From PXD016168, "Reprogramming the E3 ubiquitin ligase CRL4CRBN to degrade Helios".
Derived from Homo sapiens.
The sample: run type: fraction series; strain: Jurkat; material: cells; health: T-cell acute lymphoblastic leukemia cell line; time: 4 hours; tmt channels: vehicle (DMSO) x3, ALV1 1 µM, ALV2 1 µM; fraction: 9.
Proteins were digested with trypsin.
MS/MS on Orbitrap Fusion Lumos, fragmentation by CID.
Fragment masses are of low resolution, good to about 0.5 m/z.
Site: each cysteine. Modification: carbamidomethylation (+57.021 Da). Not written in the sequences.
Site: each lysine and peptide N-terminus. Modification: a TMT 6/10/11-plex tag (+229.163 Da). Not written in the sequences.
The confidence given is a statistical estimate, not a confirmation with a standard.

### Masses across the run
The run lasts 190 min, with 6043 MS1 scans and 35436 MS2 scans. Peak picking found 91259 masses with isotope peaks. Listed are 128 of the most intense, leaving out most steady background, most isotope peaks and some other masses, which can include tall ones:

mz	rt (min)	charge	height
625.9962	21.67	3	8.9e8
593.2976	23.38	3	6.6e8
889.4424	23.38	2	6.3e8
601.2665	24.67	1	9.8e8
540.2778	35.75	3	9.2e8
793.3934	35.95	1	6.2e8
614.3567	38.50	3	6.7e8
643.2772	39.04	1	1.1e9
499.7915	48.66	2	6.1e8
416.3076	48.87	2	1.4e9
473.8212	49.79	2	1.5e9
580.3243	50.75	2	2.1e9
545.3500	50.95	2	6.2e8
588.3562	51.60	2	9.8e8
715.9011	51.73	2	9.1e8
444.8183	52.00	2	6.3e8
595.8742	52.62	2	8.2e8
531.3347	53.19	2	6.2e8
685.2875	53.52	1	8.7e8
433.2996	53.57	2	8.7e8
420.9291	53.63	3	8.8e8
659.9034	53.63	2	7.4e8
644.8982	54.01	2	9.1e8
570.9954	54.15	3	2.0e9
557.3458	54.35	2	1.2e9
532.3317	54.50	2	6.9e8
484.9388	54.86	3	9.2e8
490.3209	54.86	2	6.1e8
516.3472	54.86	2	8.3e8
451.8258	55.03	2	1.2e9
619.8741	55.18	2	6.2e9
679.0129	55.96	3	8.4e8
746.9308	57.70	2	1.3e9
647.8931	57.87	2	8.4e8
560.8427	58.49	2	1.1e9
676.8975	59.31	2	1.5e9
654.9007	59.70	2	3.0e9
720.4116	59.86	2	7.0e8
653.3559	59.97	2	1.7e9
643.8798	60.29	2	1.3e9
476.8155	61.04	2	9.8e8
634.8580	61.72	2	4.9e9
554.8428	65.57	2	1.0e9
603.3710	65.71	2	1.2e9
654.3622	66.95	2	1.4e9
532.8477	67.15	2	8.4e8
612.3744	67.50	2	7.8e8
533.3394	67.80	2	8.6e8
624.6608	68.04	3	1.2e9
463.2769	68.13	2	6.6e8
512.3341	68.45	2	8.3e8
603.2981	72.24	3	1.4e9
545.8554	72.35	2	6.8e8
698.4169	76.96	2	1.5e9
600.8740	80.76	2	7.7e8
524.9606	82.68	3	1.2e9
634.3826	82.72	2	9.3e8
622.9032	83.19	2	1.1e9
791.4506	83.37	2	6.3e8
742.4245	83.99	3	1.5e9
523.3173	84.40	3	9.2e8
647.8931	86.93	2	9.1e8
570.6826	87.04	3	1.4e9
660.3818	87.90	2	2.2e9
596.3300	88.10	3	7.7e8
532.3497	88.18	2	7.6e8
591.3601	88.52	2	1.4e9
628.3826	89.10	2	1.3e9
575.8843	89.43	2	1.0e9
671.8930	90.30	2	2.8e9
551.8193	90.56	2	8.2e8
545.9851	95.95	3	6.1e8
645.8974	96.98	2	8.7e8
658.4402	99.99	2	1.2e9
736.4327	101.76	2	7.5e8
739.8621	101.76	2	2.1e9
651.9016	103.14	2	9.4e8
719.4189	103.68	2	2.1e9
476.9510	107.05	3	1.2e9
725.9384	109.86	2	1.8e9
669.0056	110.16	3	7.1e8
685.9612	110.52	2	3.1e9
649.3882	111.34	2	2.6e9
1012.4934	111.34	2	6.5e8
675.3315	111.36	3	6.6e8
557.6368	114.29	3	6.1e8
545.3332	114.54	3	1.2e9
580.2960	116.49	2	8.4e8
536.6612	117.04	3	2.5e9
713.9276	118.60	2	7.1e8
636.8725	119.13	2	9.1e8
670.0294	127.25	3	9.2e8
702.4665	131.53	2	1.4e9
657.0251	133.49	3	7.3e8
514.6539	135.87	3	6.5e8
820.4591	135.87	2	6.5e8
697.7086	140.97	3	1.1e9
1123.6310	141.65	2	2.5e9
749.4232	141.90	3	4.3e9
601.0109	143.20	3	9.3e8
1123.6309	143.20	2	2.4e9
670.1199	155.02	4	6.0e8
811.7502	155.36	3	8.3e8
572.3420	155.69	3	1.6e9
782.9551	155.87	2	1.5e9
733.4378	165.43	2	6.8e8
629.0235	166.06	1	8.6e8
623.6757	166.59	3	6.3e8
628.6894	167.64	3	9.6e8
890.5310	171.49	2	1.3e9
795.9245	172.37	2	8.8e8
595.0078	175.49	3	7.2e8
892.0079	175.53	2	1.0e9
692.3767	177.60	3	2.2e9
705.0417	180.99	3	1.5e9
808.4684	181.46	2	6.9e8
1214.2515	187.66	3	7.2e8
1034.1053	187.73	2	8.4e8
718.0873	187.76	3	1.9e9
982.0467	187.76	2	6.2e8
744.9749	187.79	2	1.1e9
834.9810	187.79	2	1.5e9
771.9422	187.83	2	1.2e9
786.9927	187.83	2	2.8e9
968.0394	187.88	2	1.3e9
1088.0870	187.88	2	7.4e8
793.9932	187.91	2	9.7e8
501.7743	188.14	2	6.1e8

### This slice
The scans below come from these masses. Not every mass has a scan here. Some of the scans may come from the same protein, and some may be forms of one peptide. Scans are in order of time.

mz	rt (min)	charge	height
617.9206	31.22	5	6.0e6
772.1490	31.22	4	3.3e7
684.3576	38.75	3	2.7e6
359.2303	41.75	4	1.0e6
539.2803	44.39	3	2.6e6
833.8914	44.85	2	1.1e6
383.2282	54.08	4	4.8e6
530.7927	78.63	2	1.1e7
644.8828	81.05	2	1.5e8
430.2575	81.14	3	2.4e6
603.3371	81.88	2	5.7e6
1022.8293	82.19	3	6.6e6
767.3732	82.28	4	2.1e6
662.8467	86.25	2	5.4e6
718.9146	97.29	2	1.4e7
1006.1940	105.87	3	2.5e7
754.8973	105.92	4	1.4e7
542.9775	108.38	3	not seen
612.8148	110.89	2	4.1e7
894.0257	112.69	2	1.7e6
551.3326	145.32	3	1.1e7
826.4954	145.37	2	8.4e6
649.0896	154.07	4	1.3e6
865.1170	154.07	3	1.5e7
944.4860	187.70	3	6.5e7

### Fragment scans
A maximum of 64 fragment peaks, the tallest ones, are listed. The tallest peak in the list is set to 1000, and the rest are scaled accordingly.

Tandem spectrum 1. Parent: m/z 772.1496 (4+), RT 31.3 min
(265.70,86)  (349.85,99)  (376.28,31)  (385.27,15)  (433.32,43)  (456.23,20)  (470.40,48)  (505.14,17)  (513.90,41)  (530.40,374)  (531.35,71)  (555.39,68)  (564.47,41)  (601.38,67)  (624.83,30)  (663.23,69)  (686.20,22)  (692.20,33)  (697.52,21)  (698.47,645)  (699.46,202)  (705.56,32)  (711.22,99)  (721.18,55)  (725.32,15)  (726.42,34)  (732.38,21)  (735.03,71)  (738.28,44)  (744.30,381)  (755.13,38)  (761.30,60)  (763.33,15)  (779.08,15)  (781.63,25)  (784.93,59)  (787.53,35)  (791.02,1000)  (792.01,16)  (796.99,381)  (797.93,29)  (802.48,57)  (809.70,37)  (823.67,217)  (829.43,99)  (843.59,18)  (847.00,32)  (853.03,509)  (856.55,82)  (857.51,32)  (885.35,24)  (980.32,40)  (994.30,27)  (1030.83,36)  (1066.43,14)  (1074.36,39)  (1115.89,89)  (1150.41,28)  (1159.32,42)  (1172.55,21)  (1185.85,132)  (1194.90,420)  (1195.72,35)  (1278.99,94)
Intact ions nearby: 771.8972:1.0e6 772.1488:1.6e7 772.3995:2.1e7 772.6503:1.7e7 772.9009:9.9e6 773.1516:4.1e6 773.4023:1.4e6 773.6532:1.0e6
Top candidate: AQASGSAHSTPNLGHPEDSGVSAPAPGK
Reliability: near certain, 99%
Source protein: E3 ubiquitin-protein ligase BRE1B (RNF40, O75150)
Annotated peaks:
265.70 → y(3)++
349.85 → y(5)++
376.28 → y(1)
433.32 → y(2)
470.40 → b(8)++
513.90 → b(9)++
530.40 → y(3)
531.35 → y(3) M+1
564.47 → b(10)++
601.38 → y(4)
698.47 → y(5)
699.46 → y(5) M+1
711.22 → b(20)+++
726.42 → b(13)++
744.30 → b(21)+++
755.13 → b(14)++
796.99 → b(23)+++
802.48 → b(7)
823.67 → b(15)++
829.43 → b(24)+++
853.03 → b(25)+++
856.55 → y(7)
857.51 → y(7) M+1
1115.89 → b(21)++
1159.32 → b(22)++
1185.85 → b(23)-H2O++
1194.90 → b(23)++
1278.99 → b(25)++

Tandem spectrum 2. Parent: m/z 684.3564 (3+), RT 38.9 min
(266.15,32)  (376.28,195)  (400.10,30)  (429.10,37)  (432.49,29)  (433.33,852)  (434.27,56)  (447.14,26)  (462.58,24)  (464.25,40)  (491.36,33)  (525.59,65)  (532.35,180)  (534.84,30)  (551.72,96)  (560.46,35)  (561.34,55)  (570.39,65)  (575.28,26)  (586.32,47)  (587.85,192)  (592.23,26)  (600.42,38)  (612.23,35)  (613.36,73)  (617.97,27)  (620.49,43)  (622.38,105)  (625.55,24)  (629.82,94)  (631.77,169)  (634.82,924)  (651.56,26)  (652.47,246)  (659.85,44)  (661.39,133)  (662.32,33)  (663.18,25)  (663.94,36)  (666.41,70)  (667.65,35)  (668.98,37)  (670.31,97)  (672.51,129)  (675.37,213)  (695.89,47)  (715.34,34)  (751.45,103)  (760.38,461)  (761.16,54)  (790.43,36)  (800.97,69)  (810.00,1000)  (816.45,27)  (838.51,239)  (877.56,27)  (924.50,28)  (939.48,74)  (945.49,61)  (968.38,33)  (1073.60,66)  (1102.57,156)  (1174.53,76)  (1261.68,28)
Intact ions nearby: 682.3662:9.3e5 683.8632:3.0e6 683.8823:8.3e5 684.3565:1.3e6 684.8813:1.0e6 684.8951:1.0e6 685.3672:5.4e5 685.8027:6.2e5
Top candidate: VEAADTEQTSEEVGK
Reliability: near certain, 99%
Source protein: Protein Mdm4 (MDM4, O15151)
Annotated peaks:
376.28 → y(1)
433.33 → y(2)
434.27 → y(2) M+1
464.25 → b(7)-H2O++
532.35 → y(3)
587.85 → b(9)++
600.42 → b(4)
622.38 → b(10)-H2O++
631.77 → b(10)++
661.39 → y(4)
662.32 → y(4) M+1
668.98 → y(10)++
695.89 → b(11)++
715.34 → b(5)
751.45 → b(12)-H2O++
760.38 → b(12)++
790.43 → y(5)
810.00 → b(13)++
816.45 → b(6)
838.51 → b(14)++
877.56 → y(6)
945.49 → b(7)
1073.60 → b(8)
1174.53 → b(9)
1261.68 → b(10)

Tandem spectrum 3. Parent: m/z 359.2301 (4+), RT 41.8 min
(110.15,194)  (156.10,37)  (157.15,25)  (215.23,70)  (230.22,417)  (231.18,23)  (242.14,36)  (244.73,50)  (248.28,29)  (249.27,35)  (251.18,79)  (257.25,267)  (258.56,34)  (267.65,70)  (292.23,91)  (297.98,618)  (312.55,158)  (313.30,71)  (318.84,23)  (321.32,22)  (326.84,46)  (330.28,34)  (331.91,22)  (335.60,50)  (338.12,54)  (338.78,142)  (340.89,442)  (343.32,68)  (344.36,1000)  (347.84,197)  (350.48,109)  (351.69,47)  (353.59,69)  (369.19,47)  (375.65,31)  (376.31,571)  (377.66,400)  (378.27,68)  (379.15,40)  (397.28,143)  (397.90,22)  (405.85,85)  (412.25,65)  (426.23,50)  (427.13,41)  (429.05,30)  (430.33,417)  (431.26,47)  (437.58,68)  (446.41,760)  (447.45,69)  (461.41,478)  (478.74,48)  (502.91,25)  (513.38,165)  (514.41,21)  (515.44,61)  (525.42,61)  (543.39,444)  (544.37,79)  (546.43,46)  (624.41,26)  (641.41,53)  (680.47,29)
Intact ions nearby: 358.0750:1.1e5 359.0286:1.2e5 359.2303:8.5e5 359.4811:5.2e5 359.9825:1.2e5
Top candidate: LSIHLQHK
Reliability: near certain, 99%
Source protein: Condensin-2 complex subunit G2 (NCAPG2, Q86XI2)
Annotated peaks:
110.15 → imm H
257.25 → y(2)++
297.98 → y(5)+++
340.89 → b(4)++
343.32 → b(1)
376.31 → y(1)
377.66 → y(4)++
397.28 → b(5)++
430.33 → b(2)
431.26 → b(2) M+1
446.41 → y(5)++
461.41 → b(6)++
513.38 → y(2)
514.41 → y(2) M+1
515.44 → a(3)
543.39 → b(3)
544.37 → b(3) M+1
641.41 → y(3)
680.47 → b(4)

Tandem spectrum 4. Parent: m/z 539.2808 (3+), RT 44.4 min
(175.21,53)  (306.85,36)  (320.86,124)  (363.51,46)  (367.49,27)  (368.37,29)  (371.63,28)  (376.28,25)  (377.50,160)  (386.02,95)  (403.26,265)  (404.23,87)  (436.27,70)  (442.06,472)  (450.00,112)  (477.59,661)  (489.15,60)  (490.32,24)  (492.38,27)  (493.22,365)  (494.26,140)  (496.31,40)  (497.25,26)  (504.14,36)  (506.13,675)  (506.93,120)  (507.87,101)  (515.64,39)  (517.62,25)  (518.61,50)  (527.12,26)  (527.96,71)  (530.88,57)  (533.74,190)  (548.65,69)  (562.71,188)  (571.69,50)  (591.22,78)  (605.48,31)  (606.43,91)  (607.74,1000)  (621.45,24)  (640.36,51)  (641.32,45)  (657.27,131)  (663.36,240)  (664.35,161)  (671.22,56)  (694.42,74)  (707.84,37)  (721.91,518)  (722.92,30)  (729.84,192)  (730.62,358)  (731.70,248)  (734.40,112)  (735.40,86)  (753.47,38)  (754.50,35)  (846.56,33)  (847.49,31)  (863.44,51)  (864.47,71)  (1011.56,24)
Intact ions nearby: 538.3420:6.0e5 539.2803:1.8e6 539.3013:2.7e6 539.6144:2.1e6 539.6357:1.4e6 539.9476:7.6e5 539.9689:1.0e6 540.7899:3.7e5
Top candidate: HCLLEAGIGCTR
Reliability: near certain, 99%
Source protein: Caspase recruitment domain-containing protein 11 (CARD11, Q9BXL7)
Annotated peaks:
175.21 → y(1)
320.86 → b(3)++
377.50 → b(4)++
436.27 → y(3)
442.06 → b(5)++
477.59 → b(6)++
493.22 → y(4)
494.26 → y(4) M+1
506.13 → b(7)++
533.74 → parent-H2O+++
562.71 → b(8)++
606.43 → y(5)
640.36 → b(3)
663.36 → y(6)
734.40 → y(7)
753.47 → b(4)
863.44 → y(8)
864.47 → b(5)-H2O

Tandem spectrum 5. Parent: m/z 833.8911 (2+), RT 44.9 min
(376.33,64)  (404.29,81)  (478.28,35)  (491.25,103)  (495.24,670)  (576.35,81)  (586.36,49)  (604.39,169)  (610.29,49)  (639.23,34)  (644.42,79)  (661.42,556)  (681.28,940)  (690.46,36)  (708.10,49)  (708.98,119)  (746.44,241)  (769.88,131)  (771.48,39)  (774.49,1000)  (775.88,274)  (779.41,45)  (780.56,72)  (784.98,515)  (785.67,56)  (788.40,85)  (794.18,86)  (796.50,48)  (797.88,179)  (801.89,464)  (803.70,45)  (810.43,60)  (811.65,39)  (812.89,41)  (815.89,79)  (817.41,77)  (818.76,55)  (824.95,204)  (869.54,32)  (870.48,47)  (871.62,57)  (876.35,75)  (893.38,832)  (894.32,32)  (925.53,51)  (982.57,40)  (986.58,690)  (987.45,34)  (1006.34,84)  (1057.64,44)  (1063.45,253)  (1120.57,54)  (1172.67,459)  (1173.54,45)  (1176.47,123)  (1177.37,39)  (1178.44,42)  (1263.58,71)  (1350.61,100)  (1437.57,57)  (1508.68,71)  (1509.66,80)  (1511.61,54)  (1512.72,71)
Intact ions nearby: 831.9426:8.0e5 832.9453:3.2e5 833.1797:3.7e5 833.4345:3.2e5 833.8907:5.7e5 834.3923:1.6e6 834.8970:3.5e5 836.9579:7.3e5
Top candidate: SSSLGIPDADCCR
Reliability: near certain, 99%
Source protein: Mitogen-activated protein kinase kinase kinase kinase 1 (MAP4K1, Q92918)
Annotated peaks:
376.33 → a(2)
404.29 → b(2)
478.28 → y(3)-NH3
491.25 → b(3)
495.24 → y(3)
576.35 → a(4)
586.36 → b(4)-H2O
604.39 → b(4)
610.29 → y(4)
644.42 → b(5)-NH3
661.42 → b(5)
681.28 → y(5)
746.44 → a(6)
774.49 → b(6)
824.95 → parent-H2O++
871.62 → b(7)
876.35 → y(7)-NH3
893.38 → y(7)
894.32 → y(7) M+1
986.58 → b(8)
987.45 → b(8) M+1
1006.34 → y(8)
1057.64 → b(9)
1063.45 → y(9)
1172.67 → b(10)
1173.54 → b(10) M+1
1176.47 → y(10)
1177.37 → y(10) M+1
1263.58 → y(11)
1350.61 → y(12)

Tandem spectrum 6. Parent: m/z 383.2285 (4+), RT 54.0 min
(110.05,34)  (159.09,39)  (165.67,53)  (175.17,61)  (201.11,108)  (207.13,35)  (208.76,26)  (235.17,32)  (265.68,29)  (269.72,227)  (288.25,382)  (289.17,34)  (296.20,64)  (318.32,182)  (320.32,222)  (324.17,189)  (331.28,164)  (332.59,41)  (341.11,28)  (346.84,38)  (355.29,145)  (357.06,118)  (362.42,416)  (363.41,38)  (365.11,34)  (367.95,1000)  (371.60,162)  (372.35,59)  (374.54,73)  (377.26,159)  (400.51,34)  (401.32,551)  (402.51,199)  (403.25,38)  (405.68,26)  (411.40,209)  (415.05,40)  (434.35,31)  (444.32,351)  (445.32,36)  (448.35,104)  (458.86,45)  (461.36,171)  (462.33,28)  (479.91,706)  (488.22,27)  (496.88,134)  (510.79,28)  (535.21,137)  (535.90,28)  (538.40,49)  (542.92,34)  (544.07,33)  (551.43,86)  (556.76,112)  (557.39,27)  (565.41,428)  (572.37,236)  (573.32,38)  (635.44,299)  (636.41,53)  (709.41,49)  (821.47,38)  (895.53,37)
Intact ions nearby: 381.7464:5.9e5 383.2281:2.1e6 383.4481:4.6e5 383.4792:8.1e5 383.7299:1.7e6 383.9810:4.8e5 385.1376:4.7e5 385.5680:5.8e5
Top candidate: TLQHWPHIIR
Reliability: very likely, 90%
Close rivals: TLQHWPHILR, long shot, 10%
Source protein: Protein DENND6A (DENND6A, Q8IWF6) (or a close relative)
Annotated peaks (first sequence):
110.05 → imm H
159.09 → imm W
175.17 → y(1)
201.11 → y(3)++
269.72 → y(4)++
288.25 → y(2)
318.32 → y(5)++
320.32 → y(7)+++
331.28 → b(1)
355.29 → b(4)++
377.26 → b(7)+++
401.32 → y(3)
402.51 → y(3) M+1
411.40 → y(6)++
444.32 → b(2)
445.32 → b(2) M+1
448.35 → b(5)++
479.91 → y(7)++
496.88 → b(6)++
538.40 → y(4)
565.41 → b(7)++
572.37 → b(3)
573.32 → b(3) M+1
635.44 → y(5)
636.41 → y(5) M+1
709.41 → b(4)
821.47 → y(6)
895.53 → b(5)

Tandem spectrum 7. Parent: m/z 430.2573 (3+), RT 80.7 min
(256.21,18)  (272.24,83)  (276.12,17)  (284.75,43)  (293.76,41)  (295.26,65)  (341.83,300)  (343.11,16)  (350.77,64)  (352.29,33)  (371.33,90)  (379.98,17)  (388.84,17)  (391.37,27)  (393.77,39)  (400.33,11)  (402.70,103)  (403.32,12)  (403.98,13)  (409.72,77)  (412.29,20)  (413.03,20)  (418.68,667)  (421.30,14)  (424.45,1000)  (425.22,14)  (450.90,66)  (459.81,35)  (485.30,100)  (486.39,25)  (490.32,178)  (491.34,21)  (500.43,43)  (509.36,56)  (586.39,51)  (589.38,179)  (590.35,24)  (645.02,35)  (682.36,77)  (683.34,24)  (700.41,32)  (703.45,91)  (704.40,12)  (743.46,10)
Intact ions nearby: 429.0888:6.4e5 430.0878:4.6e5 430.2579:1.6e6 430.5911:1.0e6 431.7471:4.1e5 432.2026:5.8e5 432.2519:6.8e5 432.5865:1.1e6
Top candidate: FIVNTNVPR
Reliability: near certain, 99%
Source protein: Macrophage migration inhibitory factor (MIF, P14174)
Annotated peaks:
272.24 → y(2)
293.76 → y(5)++
341.83 → y(6)-H2O++
350.77 → y(6)++
352.29 → b(4)++
371.33 → y(3)
393.77 → b(5)-H2O++
402.70 → b(5)++
424.45 → parent-H2O+++
459.81 → b(6)++
485.30 → y(4)
486.39 → y(4) M+1
490.32 → b(2)
491.34 → b(2) M+1
509.36 → b(7)++
586.39 → y(5)
589.38 → b(3)
590.35 → b(3) M+1
682.36 → y(6)-H2O
700.41 → y(6)
703.45 → b(4)
704.40 → b(4) M+1

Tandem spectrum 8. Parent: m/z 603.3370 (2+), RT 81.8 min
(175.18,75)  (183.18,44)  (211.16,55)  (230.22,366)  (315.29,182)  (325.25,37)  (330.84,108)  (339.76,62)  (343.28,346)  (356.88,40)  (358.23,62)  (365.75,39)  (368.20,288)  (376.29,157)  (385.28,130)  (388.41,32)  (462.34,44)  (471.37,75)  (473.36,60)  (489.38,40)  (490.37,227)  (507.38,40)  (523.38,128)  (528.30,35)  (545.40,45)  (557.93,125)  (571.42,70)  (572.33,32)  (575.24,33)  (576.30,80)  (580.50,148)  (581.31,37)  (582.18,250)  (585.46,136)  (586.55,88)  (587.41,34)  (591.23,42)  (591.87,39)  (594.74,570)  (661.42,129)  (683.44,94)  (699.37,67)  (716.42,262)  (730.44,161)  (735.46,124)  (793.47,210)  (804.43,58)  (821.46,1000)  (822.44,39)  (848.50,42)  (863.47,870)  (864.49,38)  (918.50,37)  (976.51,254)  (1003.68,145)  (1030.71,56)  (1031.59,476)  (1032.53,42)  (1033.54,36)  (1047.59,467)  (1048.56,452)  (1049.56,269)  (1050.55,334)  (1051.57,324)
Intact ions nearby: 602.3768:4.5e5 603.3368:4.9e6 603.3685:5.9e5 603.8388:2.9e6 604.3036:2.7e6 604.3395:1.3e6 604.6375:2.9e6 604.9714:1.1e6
Top candidate: LFNGCPLR
Reliability: near certain, 99%
Source protein: Mitogen-activated protein kinase kinase kinase kinase 1 (MAP4K1, Q92918)
Annotated peaks:
175.18 → y(1)
315.29 → a(1)
343.28 → b(1)
368.20 → y(3)-NH3
385.28 → y(3)
462.34 → a(2)
473.36 → b(2)-NH3
490.37 → b(2)
528.30 → y(4)-NH3
545.40 → y(4)
576.30 → a(3)
594.74 → parent-H2O++
661.42 → b(4)
699.37 → y(6)-NH3
716.42 → y(6)
793.47 → a(5)
804.43 → b(5)-NH3
821.46 → b(5)
822.44 → b(5) M+1
863.47 → y(7)
864.49 → y(7) M+1
918.50 → b(6)
1031.59 → b(7)
1032.53 → b(7) M+1

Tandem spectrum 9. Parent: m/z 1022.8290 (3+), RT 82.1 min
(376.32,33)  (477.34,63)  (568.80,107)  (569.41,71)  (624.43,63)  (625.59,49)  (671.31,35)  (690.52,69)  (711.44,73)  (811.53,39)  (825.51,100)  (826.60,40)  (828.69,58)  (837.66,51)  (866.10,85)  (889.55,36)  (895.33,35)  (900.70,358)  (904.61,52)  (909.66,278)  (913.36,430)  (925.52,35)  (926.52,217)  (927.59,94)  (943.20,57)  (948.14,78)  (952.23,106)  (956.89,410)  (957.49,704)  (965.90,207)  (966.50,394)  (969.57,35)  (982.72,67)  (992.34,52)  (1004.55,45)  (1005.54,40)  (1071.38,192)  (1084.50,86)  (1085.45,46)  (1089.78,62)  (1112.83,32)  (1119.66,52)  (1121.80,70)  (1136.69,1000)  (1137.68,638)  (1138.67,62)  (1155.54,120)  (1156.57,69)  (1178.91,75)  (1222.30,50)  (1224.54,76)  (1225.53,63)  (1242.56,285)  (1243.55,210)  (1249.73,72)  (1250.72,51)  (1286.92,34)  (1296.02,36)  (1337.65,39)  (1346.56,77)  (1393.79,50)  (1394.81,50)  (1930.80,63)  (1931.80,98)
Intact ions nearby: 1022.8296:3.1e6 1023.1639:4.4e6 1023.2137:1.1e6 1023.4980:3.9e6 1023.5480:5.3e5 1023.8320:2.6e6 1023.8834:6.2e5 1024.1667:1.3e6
Top candidate: GHEEEGTDASPSSCGSLPITNSFTK
Reliability: near certain, 99%
Source protein: Caspase recruitment domain-containing protein 11 (CARD11, Q9BXL7)
Annotated peaks:
376.32 → y(1)
477.34 → y(2)
568.80 → y(8)++
624.43 → y(3)
711.44 → y(4)
811.53 → b(5)
825.51 → y(5)
826.60 → y(5) M+1
837.66 → b(14)++
866.10 → b(15)++
900.70 → b(16)-H2O++
909.66 → b(16)++
913.36 → y(15)++
926.52 → y(6)
927.59 → y(6) M+1
956.89 → y(16)++ or b(17)-H2O++
965.90 → b(17)++
969.57 → b(7)
1071.38 → b(19)++
1084.50 → b(8)
1085.45 → b(8) M+1
1121.80 → b(20)++
1136.69 → y(8)
1137.68 → y(8) M+1
1155.54 → b(9)
1156.57 → b(9) M+1
1222.30 → b(22)++
1224.54 → b(10)-H2O
1225.53 → b(10)-H2O M+1
1242.56 → b(10)
1243.55 → b(10) M+1
1249.73 → y(9)
1250.72 → y(9) M+1
1393.79 → y(11)
1394.81 → y(11) M+1
1930.80 → b(17)

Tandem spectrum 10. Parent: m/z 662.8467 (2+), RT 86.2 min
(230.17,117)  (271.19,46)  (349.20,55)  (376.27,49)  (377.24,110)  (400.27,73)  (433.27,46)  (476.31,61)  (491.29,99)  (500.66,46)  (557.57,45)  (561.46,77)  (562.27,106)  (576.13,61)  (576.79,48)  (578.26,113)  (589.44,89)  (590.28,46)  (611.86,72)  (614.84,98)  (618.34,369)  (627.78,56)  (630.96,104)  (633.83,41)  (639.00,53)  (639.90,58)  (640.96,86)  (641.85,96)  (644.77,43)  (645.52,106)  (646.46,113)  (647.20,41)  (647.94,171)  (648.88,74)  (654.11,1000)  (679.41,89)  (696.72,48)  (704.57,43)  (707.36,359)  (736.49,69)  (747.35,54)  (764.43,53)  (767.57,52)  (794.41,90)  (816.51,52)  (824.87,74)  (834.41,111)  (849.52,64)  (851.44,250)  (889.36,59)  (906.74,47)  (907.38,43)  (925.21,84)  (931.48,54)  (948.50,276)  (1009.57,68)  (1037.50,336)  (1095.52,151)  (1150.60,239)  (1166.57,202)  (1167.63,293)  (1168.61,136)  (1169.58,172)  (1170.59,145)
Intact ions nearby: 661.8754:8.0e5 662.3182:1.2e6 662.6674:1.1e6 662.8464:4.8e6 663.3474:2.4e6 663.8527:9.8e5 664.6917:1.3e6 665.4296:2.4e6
Top candidate: FNSESGWLR
Reliability: near certain, 99%
Source protein: Isoform 3 of HIRA-interacting protein 3 (HIRIP3, Q9BW71-3)
Annotated peaks:
271.19 → y(2)-NH3
349.20 → a(1)
377.24 → b(1)
491.29 → b(2)
578.26 → b(3)
618.34 → y(5)
654.11 → parent-H2O++
679.41 → a(4)
707.36 → b(4)
747.35 → y(6)
794.41 → b(5)
816.51 → y(7)-H2O
834.41 → y(7)
851.44 → b(6)
931.48 → y(8)-NH3
948.50 → y(8)
1009.57 → a(7)
1037.50 → b(7)
1150.60 → b(8)

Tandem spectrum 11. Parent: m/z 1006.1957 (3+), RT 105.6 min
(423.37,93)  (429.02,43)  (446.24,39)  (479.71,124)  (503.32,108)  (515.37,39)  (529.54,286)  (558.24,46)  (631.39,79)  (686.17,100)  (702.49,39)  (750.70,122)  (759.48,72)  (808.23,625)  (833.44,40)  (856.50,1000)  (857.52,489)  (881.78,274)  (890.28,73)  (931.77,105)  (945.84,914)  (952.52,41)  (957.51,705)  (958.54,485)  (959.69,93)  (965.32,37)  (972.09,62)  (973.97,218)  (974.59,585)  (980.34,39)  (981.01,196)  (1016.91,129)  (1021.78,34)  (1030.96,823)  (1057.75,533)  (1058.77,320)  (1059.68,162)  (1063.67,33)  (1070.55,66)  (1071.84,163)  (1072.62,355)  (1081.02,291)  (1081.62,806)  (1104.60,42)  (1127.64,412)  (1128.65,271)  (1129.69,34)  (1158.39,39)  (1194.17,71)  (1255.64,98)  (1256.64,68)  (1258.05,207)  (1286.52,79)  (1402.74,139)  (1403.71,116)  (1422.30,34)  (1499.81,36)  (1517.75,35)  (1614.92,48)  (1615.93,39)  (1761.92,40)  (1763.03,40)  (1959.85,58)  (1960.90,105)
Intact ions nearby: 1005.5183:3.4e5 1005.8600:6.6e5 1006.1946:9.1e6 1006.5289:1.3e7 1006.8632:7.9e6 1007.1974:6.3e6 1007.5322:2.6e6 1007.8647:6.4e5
Top candidate: KEELVPSEEDFQGITPGAQGPSSR
Reliability: near certain, 99%
Source protein: E3 ubiquitin-protein ligase BRE1B (RNF40, O75150)
Annotated peaks:
423.37 → b(3)++
429.02 → y(9)++
446.24 → y(4)
479.71 → b(4)++ or y(10)++
503.32 → y(5)
529.54 → b(5)++
631.39 → y(6)
686.17 → b(8)++
702.49 → y(7)
750.70 → b(9)++ or y(15)-H2O++
808.23 → b(10)++
856.50 → y(9)
857.52 → y(9) M+1
881.78 → b(11)++
931.77 → y(18)++
945.84 → b(12)++
957.51 → y(10)
973.97 → b(13)++
1030.96 → b(14)++
1057.75 → b(5)
1058.77 → b(5) M+1
1070.55 → y(11)
1081.02 → b(15)++
1127.64 → y(12)
1128.65 → y(12) M+1
1158.39 → b(17)++
1255.64 → y(13)
1256.64 → y(13) M+1
1258.05 → b(19)++
1402.74 → y(14)
1403.71 → y(14) M+1
1517.75 → y(15)
1614.92 → b(10)
1615.93 → b(10) M+1
1761.92 → b(11)
1763.03 → b(11) M+1
1959.85 → y(19)

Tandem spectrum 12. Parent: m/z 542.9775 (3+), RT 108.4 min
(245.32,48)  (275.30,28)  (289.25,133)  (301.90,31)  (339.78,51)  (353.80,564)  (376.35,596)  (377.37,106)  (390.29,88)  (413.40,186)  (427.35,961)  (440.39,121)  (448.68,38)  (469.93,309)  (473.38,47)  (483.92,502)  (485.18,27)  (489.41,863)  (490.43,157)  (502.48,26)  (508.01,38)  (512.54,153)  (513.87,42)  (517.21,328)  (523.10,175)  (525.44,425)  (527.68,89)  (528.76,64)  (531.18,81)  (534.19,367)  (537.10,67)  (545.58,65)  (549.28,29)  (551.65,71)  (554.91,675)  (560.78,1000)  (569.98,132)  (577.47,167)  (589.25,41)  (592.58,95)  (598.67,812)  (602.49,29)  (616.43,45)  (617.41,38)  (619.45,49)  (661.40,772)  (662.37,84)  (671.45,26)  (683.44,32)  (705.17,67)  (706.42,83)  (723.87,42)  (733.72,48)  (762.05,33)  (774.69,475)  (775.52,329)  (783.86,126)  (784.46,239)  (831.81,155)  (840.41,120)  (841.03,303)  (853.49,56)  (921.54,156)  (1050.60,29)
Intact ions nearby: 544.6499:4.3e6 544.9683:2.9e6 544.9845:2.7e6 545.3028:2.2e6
Top candidate: PLHEFITAVQSR
Reliability: near certain, 99%
Source protein: Condensin-2 complex subunit G2 (NCAPG2, Q86XI2)
Annotated peaks:
289.25 → b(3)++
353.80 → b(4)++
390.29 → y(3)
427.35 → b(5)++
440.39 → b(2)
483.92 → b(6)++
489.41 → y(4)
490.43 → y(4) M+1
525.44 → b(7)-H2O++ or y(9)++
534.19 → b(7)++
569.98 → b(8)++
577.47 → b(3)
619.45 → b(9)++
661.40 → y(6)
662.37 → y(6) M+1
683.44 → b(10)++
706.42 → b(4)
774.69 → y(7)
853.49 → b(5)
921.54 → y(8)
1050.60 → y(9)

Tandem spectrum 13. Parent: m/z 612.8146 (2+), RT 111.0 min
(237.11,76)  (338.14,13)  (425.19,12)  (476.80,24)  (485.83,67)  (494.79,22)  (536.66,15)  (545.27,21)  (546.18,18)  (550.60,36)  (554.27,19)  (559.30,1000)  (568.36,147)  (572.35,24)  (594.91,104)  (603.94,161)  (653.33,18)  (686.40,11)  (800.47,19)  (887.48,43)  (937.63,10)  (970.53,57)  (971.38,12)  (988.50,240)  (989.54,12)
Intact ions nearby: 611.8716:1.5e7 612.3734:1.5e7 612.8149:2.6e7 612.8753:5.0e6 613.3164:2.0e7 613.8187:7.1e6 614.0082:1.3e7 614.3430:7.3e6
Top candidate: VGWNNSTFA
Reliability: near certain, 99%
Source protein: Macrophage migration inhibitory factor (MIF, P14174)
Annotated peaks:
237.11 → y(2)
338.14 → y(3)
572.35 → b(3)
603.94 → parent-H2O++
686.40 → b(4)
800.47 → b(5)
887.48 → b(6)
970.53 → b(7)-H2O
971.38 → b(7)-H2O M+1
988.50 → b(7)
989.54 → b(7) M+1

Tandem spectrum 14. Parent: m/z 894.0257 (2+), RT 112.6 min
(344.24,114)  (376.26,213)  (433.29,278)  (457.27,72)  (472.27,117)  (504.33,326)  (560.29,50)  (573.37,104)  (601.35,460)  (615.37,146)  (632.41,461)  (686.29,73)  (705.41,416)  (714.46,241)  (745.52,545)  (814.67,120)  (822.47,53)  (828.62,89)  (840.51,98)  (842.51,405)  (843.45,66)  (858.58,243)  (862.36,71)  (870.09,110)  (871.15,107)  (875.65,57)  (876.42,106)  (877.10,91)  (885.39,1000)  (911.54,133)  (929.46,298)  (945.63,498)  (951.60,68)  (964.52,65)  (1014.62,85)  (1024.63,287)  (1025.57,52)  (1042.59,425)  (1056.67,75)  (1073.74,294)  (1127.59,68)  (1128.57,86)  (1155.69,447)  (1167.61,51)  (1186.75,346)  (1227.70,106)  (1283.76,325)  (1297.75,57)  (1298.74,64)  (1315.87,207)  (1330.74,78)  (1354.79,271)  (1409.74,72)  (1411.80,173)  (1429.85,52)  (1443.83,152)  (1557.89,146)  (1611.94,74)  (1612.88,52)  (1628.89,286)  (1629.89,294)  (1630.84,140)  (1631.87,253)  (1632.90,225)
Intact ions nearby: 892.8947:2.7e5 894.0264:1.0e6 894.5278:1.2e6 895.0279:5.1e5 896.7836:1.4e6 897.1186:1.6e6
Top candidate: NQELQSIIQAGK
Reliability: near certain, 99%
Source protein: Caspase recruitment domain-containing protein 11 (CARD11, Q9BXL7)
Annotated peaks:
344.24 → b(1)
376.26 → y(1)
433.29 → y(2)
472.27 → b(2)
504.33 → y(3)
573.37 → a(3)
601.35 → b(3)
615.37 → y(4)-NH3
632.41 → y(4)
686.29 → a(4)
714.46 → b(4)
745.52 → y(5)
842.51 → b(5)
843.45 → b(5) M+1
858.58 → y(6)
885.39 → parent-H2O++
911.54 → b(6)-H2O
929.46 → b(6)
945.63 → y(7)
1014.62 → a(7)
1024.63 → b(7)-H2O
1042.59 → b(7)
1056.67 → y(8)-NH3
1073.74 → y(8)
1155.69 → b(8)
1186.75 → y(9)
1283.76 → b(9)
1297.75 → y(10)-H2O
1298.74 → y(10)-NH3
1315.87 → y(10)
1354.79 → b(10)
1411.80 → b(11)
1443.83 → y(11)

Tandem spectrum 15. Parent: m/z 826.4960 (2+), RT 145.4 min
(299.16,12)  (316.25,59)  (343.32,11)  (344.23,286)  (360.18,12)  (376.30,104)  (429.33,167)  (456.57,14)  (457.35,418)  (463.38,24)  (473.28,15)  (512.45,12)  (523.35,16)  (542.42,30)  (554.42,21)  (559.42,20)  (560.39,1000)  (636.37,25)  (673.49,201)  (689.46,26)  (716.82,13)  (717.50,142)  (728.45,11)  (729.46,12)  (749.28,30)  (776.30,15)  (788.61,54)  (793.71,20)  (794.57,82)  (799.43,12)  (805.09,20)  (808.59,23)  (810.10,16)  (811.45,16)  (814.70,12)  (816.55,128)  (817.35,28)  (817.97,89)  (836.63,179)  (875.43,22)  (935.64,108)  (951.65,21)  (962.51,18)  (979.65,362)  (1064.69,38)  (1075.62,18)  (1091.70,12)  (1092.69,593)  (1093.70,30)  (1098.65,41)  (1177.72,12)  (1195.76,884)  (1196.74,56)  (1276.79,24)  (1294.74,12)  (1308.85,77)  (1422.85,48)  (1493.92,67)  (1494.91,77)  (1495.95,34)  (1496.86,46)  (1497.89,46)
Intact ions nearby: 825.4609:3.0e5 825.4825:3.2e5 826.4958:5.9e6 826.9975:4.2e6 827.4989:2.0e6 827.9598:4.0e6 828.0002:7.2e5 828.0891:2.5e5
Top candidate: NLPYVYIPSK
Reliability: near certain, 99%
Source protein: H/ACA ribonucleoprotein complex subunit 2 (NHP2, Q9NX24)
Annotated peaks:
316.25 → a(1)
344.23 → b(1)
376.30 → y(1)
429.33 → a(2)
457.35 → b(2)
463.38 → y(2)
542.42 → y(3)-H2O
554.42 → b(3)
560.39 → y(3)
673.49 → y(4)
689.46 → a(4)
717.50 → b(4)
788.61 → a(5)
816.55 → b(5)
817.35 → b(5) M+1
836.63 → y(5)
935.64 → y(6)
951.65 → a(6)
979.65 → b(6)
1064.69 → a(7)
1092.69 → b(7)
1093.70 → b(7) M+1
1098.65 → y(7)
1195.76 → y(8)
1196.74 → y(8) M+1
1276.79 → b(9)
1308.85 → y(9)

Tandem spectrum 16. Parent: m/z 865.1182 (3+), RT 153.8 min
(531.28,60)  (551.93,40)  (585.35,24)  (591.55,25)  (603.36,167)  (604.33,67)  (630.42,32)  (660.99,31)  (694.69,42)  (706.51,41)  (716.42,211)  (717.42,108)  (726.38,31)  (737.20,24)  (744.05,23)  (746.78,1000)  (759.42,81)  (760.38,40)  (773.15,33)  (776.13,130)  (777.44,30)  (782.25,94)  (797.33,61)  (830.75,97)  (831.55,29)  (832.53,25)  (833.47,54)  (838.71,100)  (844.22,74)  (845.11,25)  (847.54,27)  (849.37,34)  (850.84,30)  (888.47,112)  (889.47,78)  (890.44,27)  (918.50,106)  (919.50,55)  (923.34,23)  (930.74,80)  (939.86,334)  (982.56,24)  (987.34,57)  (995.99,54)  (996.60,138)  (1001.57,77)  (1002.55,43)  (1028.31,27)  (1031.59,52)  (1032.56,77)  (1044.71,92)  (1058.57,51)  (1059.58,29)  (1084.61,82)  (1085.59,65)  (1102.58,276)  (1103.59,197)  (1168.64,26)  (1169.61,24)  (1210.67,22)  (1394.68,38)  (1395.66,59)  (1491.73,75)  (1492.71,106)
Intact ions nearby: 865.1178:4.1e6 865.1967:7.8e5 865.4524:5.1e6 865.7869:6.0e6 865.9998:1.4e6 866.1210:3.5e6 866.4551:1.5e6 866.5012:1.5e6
Top candidate: VSDVEELTPPEHLSDLPPFSR
Reliability: near certain, 99%
Source protein: Condensin-2 complex subunit G2 (NCAPG2, Q86XI2)
Annotated peaks:
531.28 → b(3)
603.36 → y(5)
604.33 → y(5) M+1
630.42 → b(4)
716.42 → y(6)
717.42 → y(6) M+1
746.78 → y(13)++
759.42 → b(5)
760.38 → b(5) M+1
782.25 → b(12)++
838.71 → b(13)++
888.47 → b(6)
889.47 → b(6) M+1
918.50 → y(8)
919.50 → y(8) M+1
939.86 → b(15)++
982.56 → y(17)++
995.99 → b(16)++
1001.57 → b(7)
1002.55 → b(7) M+1
1031.59 → y(9)
1044.71 → b(17)++
1084.61 → b(8)-H2O
1085.59 → b(8)-H2O M+1
1102.58 → b(8)
1103.59 → b(8) M+1
1168.64 → y(10)
1169.61 → y(10) M+1
1394.68 → y(12)
1491.73 → y(13)

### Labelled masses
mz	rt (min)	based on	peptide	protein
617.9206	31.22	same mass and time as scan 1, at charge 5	AQASGSAHSTPNLGHPEDSGVSAPAPGK	RNF40
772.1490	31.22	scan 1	AQASGSAHSTPNLGHPEDSGVSAPAPGK	RNF40
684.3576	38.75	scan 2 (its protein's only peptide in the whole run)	VEAADTEQTSEEVGK	MDM4 (rests on one peptide)
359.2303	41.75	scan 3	LSIHLQHK	NCAPG2
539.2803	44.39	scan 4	HCLLEAGIGCTR	CARD11
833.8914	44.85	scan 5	SSSLGIPDADCCR	MAP4K1
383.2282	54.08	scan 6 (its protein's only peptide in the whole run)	TLQHWPHIIR	DENND6A (or a close relative) (rests on one peptide)
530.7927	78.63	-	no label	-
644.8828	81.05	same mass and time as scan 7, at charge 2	FIVNTNVPR	MIF
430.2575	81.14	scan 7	FIVNTNVPR	MIF
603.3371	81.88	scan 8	LFNGCPLR	MAP4K1
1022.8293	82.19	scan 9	GHEEEGTDASPSSCGSLPITNSFTK	CARD11
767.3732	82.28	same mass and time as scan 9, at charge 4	GHEEEGTDASPSSCGSLPITNSFTK	CARD11
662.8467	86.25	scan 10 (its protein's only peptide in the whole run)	FNSESGWLR	HIRIP3 (rests on one peptide)
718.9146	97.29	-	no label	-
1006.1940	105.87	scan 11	KEELVPSEEDFQGITPGAQGPSSR	RNF40
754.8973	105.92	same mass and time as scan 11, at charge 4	KEELVPSEEDFQGITPGAQGPSSR	RNF40
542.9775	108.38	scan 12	PLHEFITAVQSR	NCAPG2
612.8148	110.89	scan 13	VGWNNSTFA	MIF
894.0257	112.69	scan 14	NQELQSIIQAGK	CARD11
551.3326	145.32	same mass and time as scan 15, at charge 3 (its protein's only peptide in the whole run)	NLPYVYIPSK	NHP2 (rests on one peptide)
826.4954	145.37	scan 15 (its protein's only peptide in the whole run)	NLPYVYIPSK	NHP2 (rests on one peptide)
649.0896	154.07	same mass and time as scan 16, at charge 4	VSDVEELTPPEHLSDLPPFSR	NCAPG2
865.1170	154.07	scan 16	VSDVEELTPPEHLSDLPPFSR	NCAPG2
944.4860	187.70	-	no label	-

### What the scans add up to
- Scans 1 and 11: 2 peptides of E3 ubiquitin-protein ligase BRE1B (RNF40, O75150). These scans cover residues 520-547 and 579-602 of its 1001 residues.
- Scans 3, 12 and 16: 3 peptides of Condensin-2 complex subunit G2 (NCAPG2, Q86XI2). These scans cover residues 828-835, 986-997 and 1026-1046 of its 1143 residues.
- Scans 4, 9 and 14: 3 peptides of Caspase recruitment domain-containing protein 11 (CARD11, Q9BXL7). These scans cover residues 280-291, 526-550 and 1051-1062 of its 1154 residues.
- Scans 5 and 8: 2 peptides of Mitogen-activated protein kinase kinase kinase kinase 1 (MAP4K1, Q92918). These scans cover residues 324-336 and 490-497 of its 833 residues.
- Scans 7 and 13: 2 peptides of Macrophage migration inhibitory factor (MIF, P14174). These scans cover residues 4-12 and 107-115 of its 115 residues.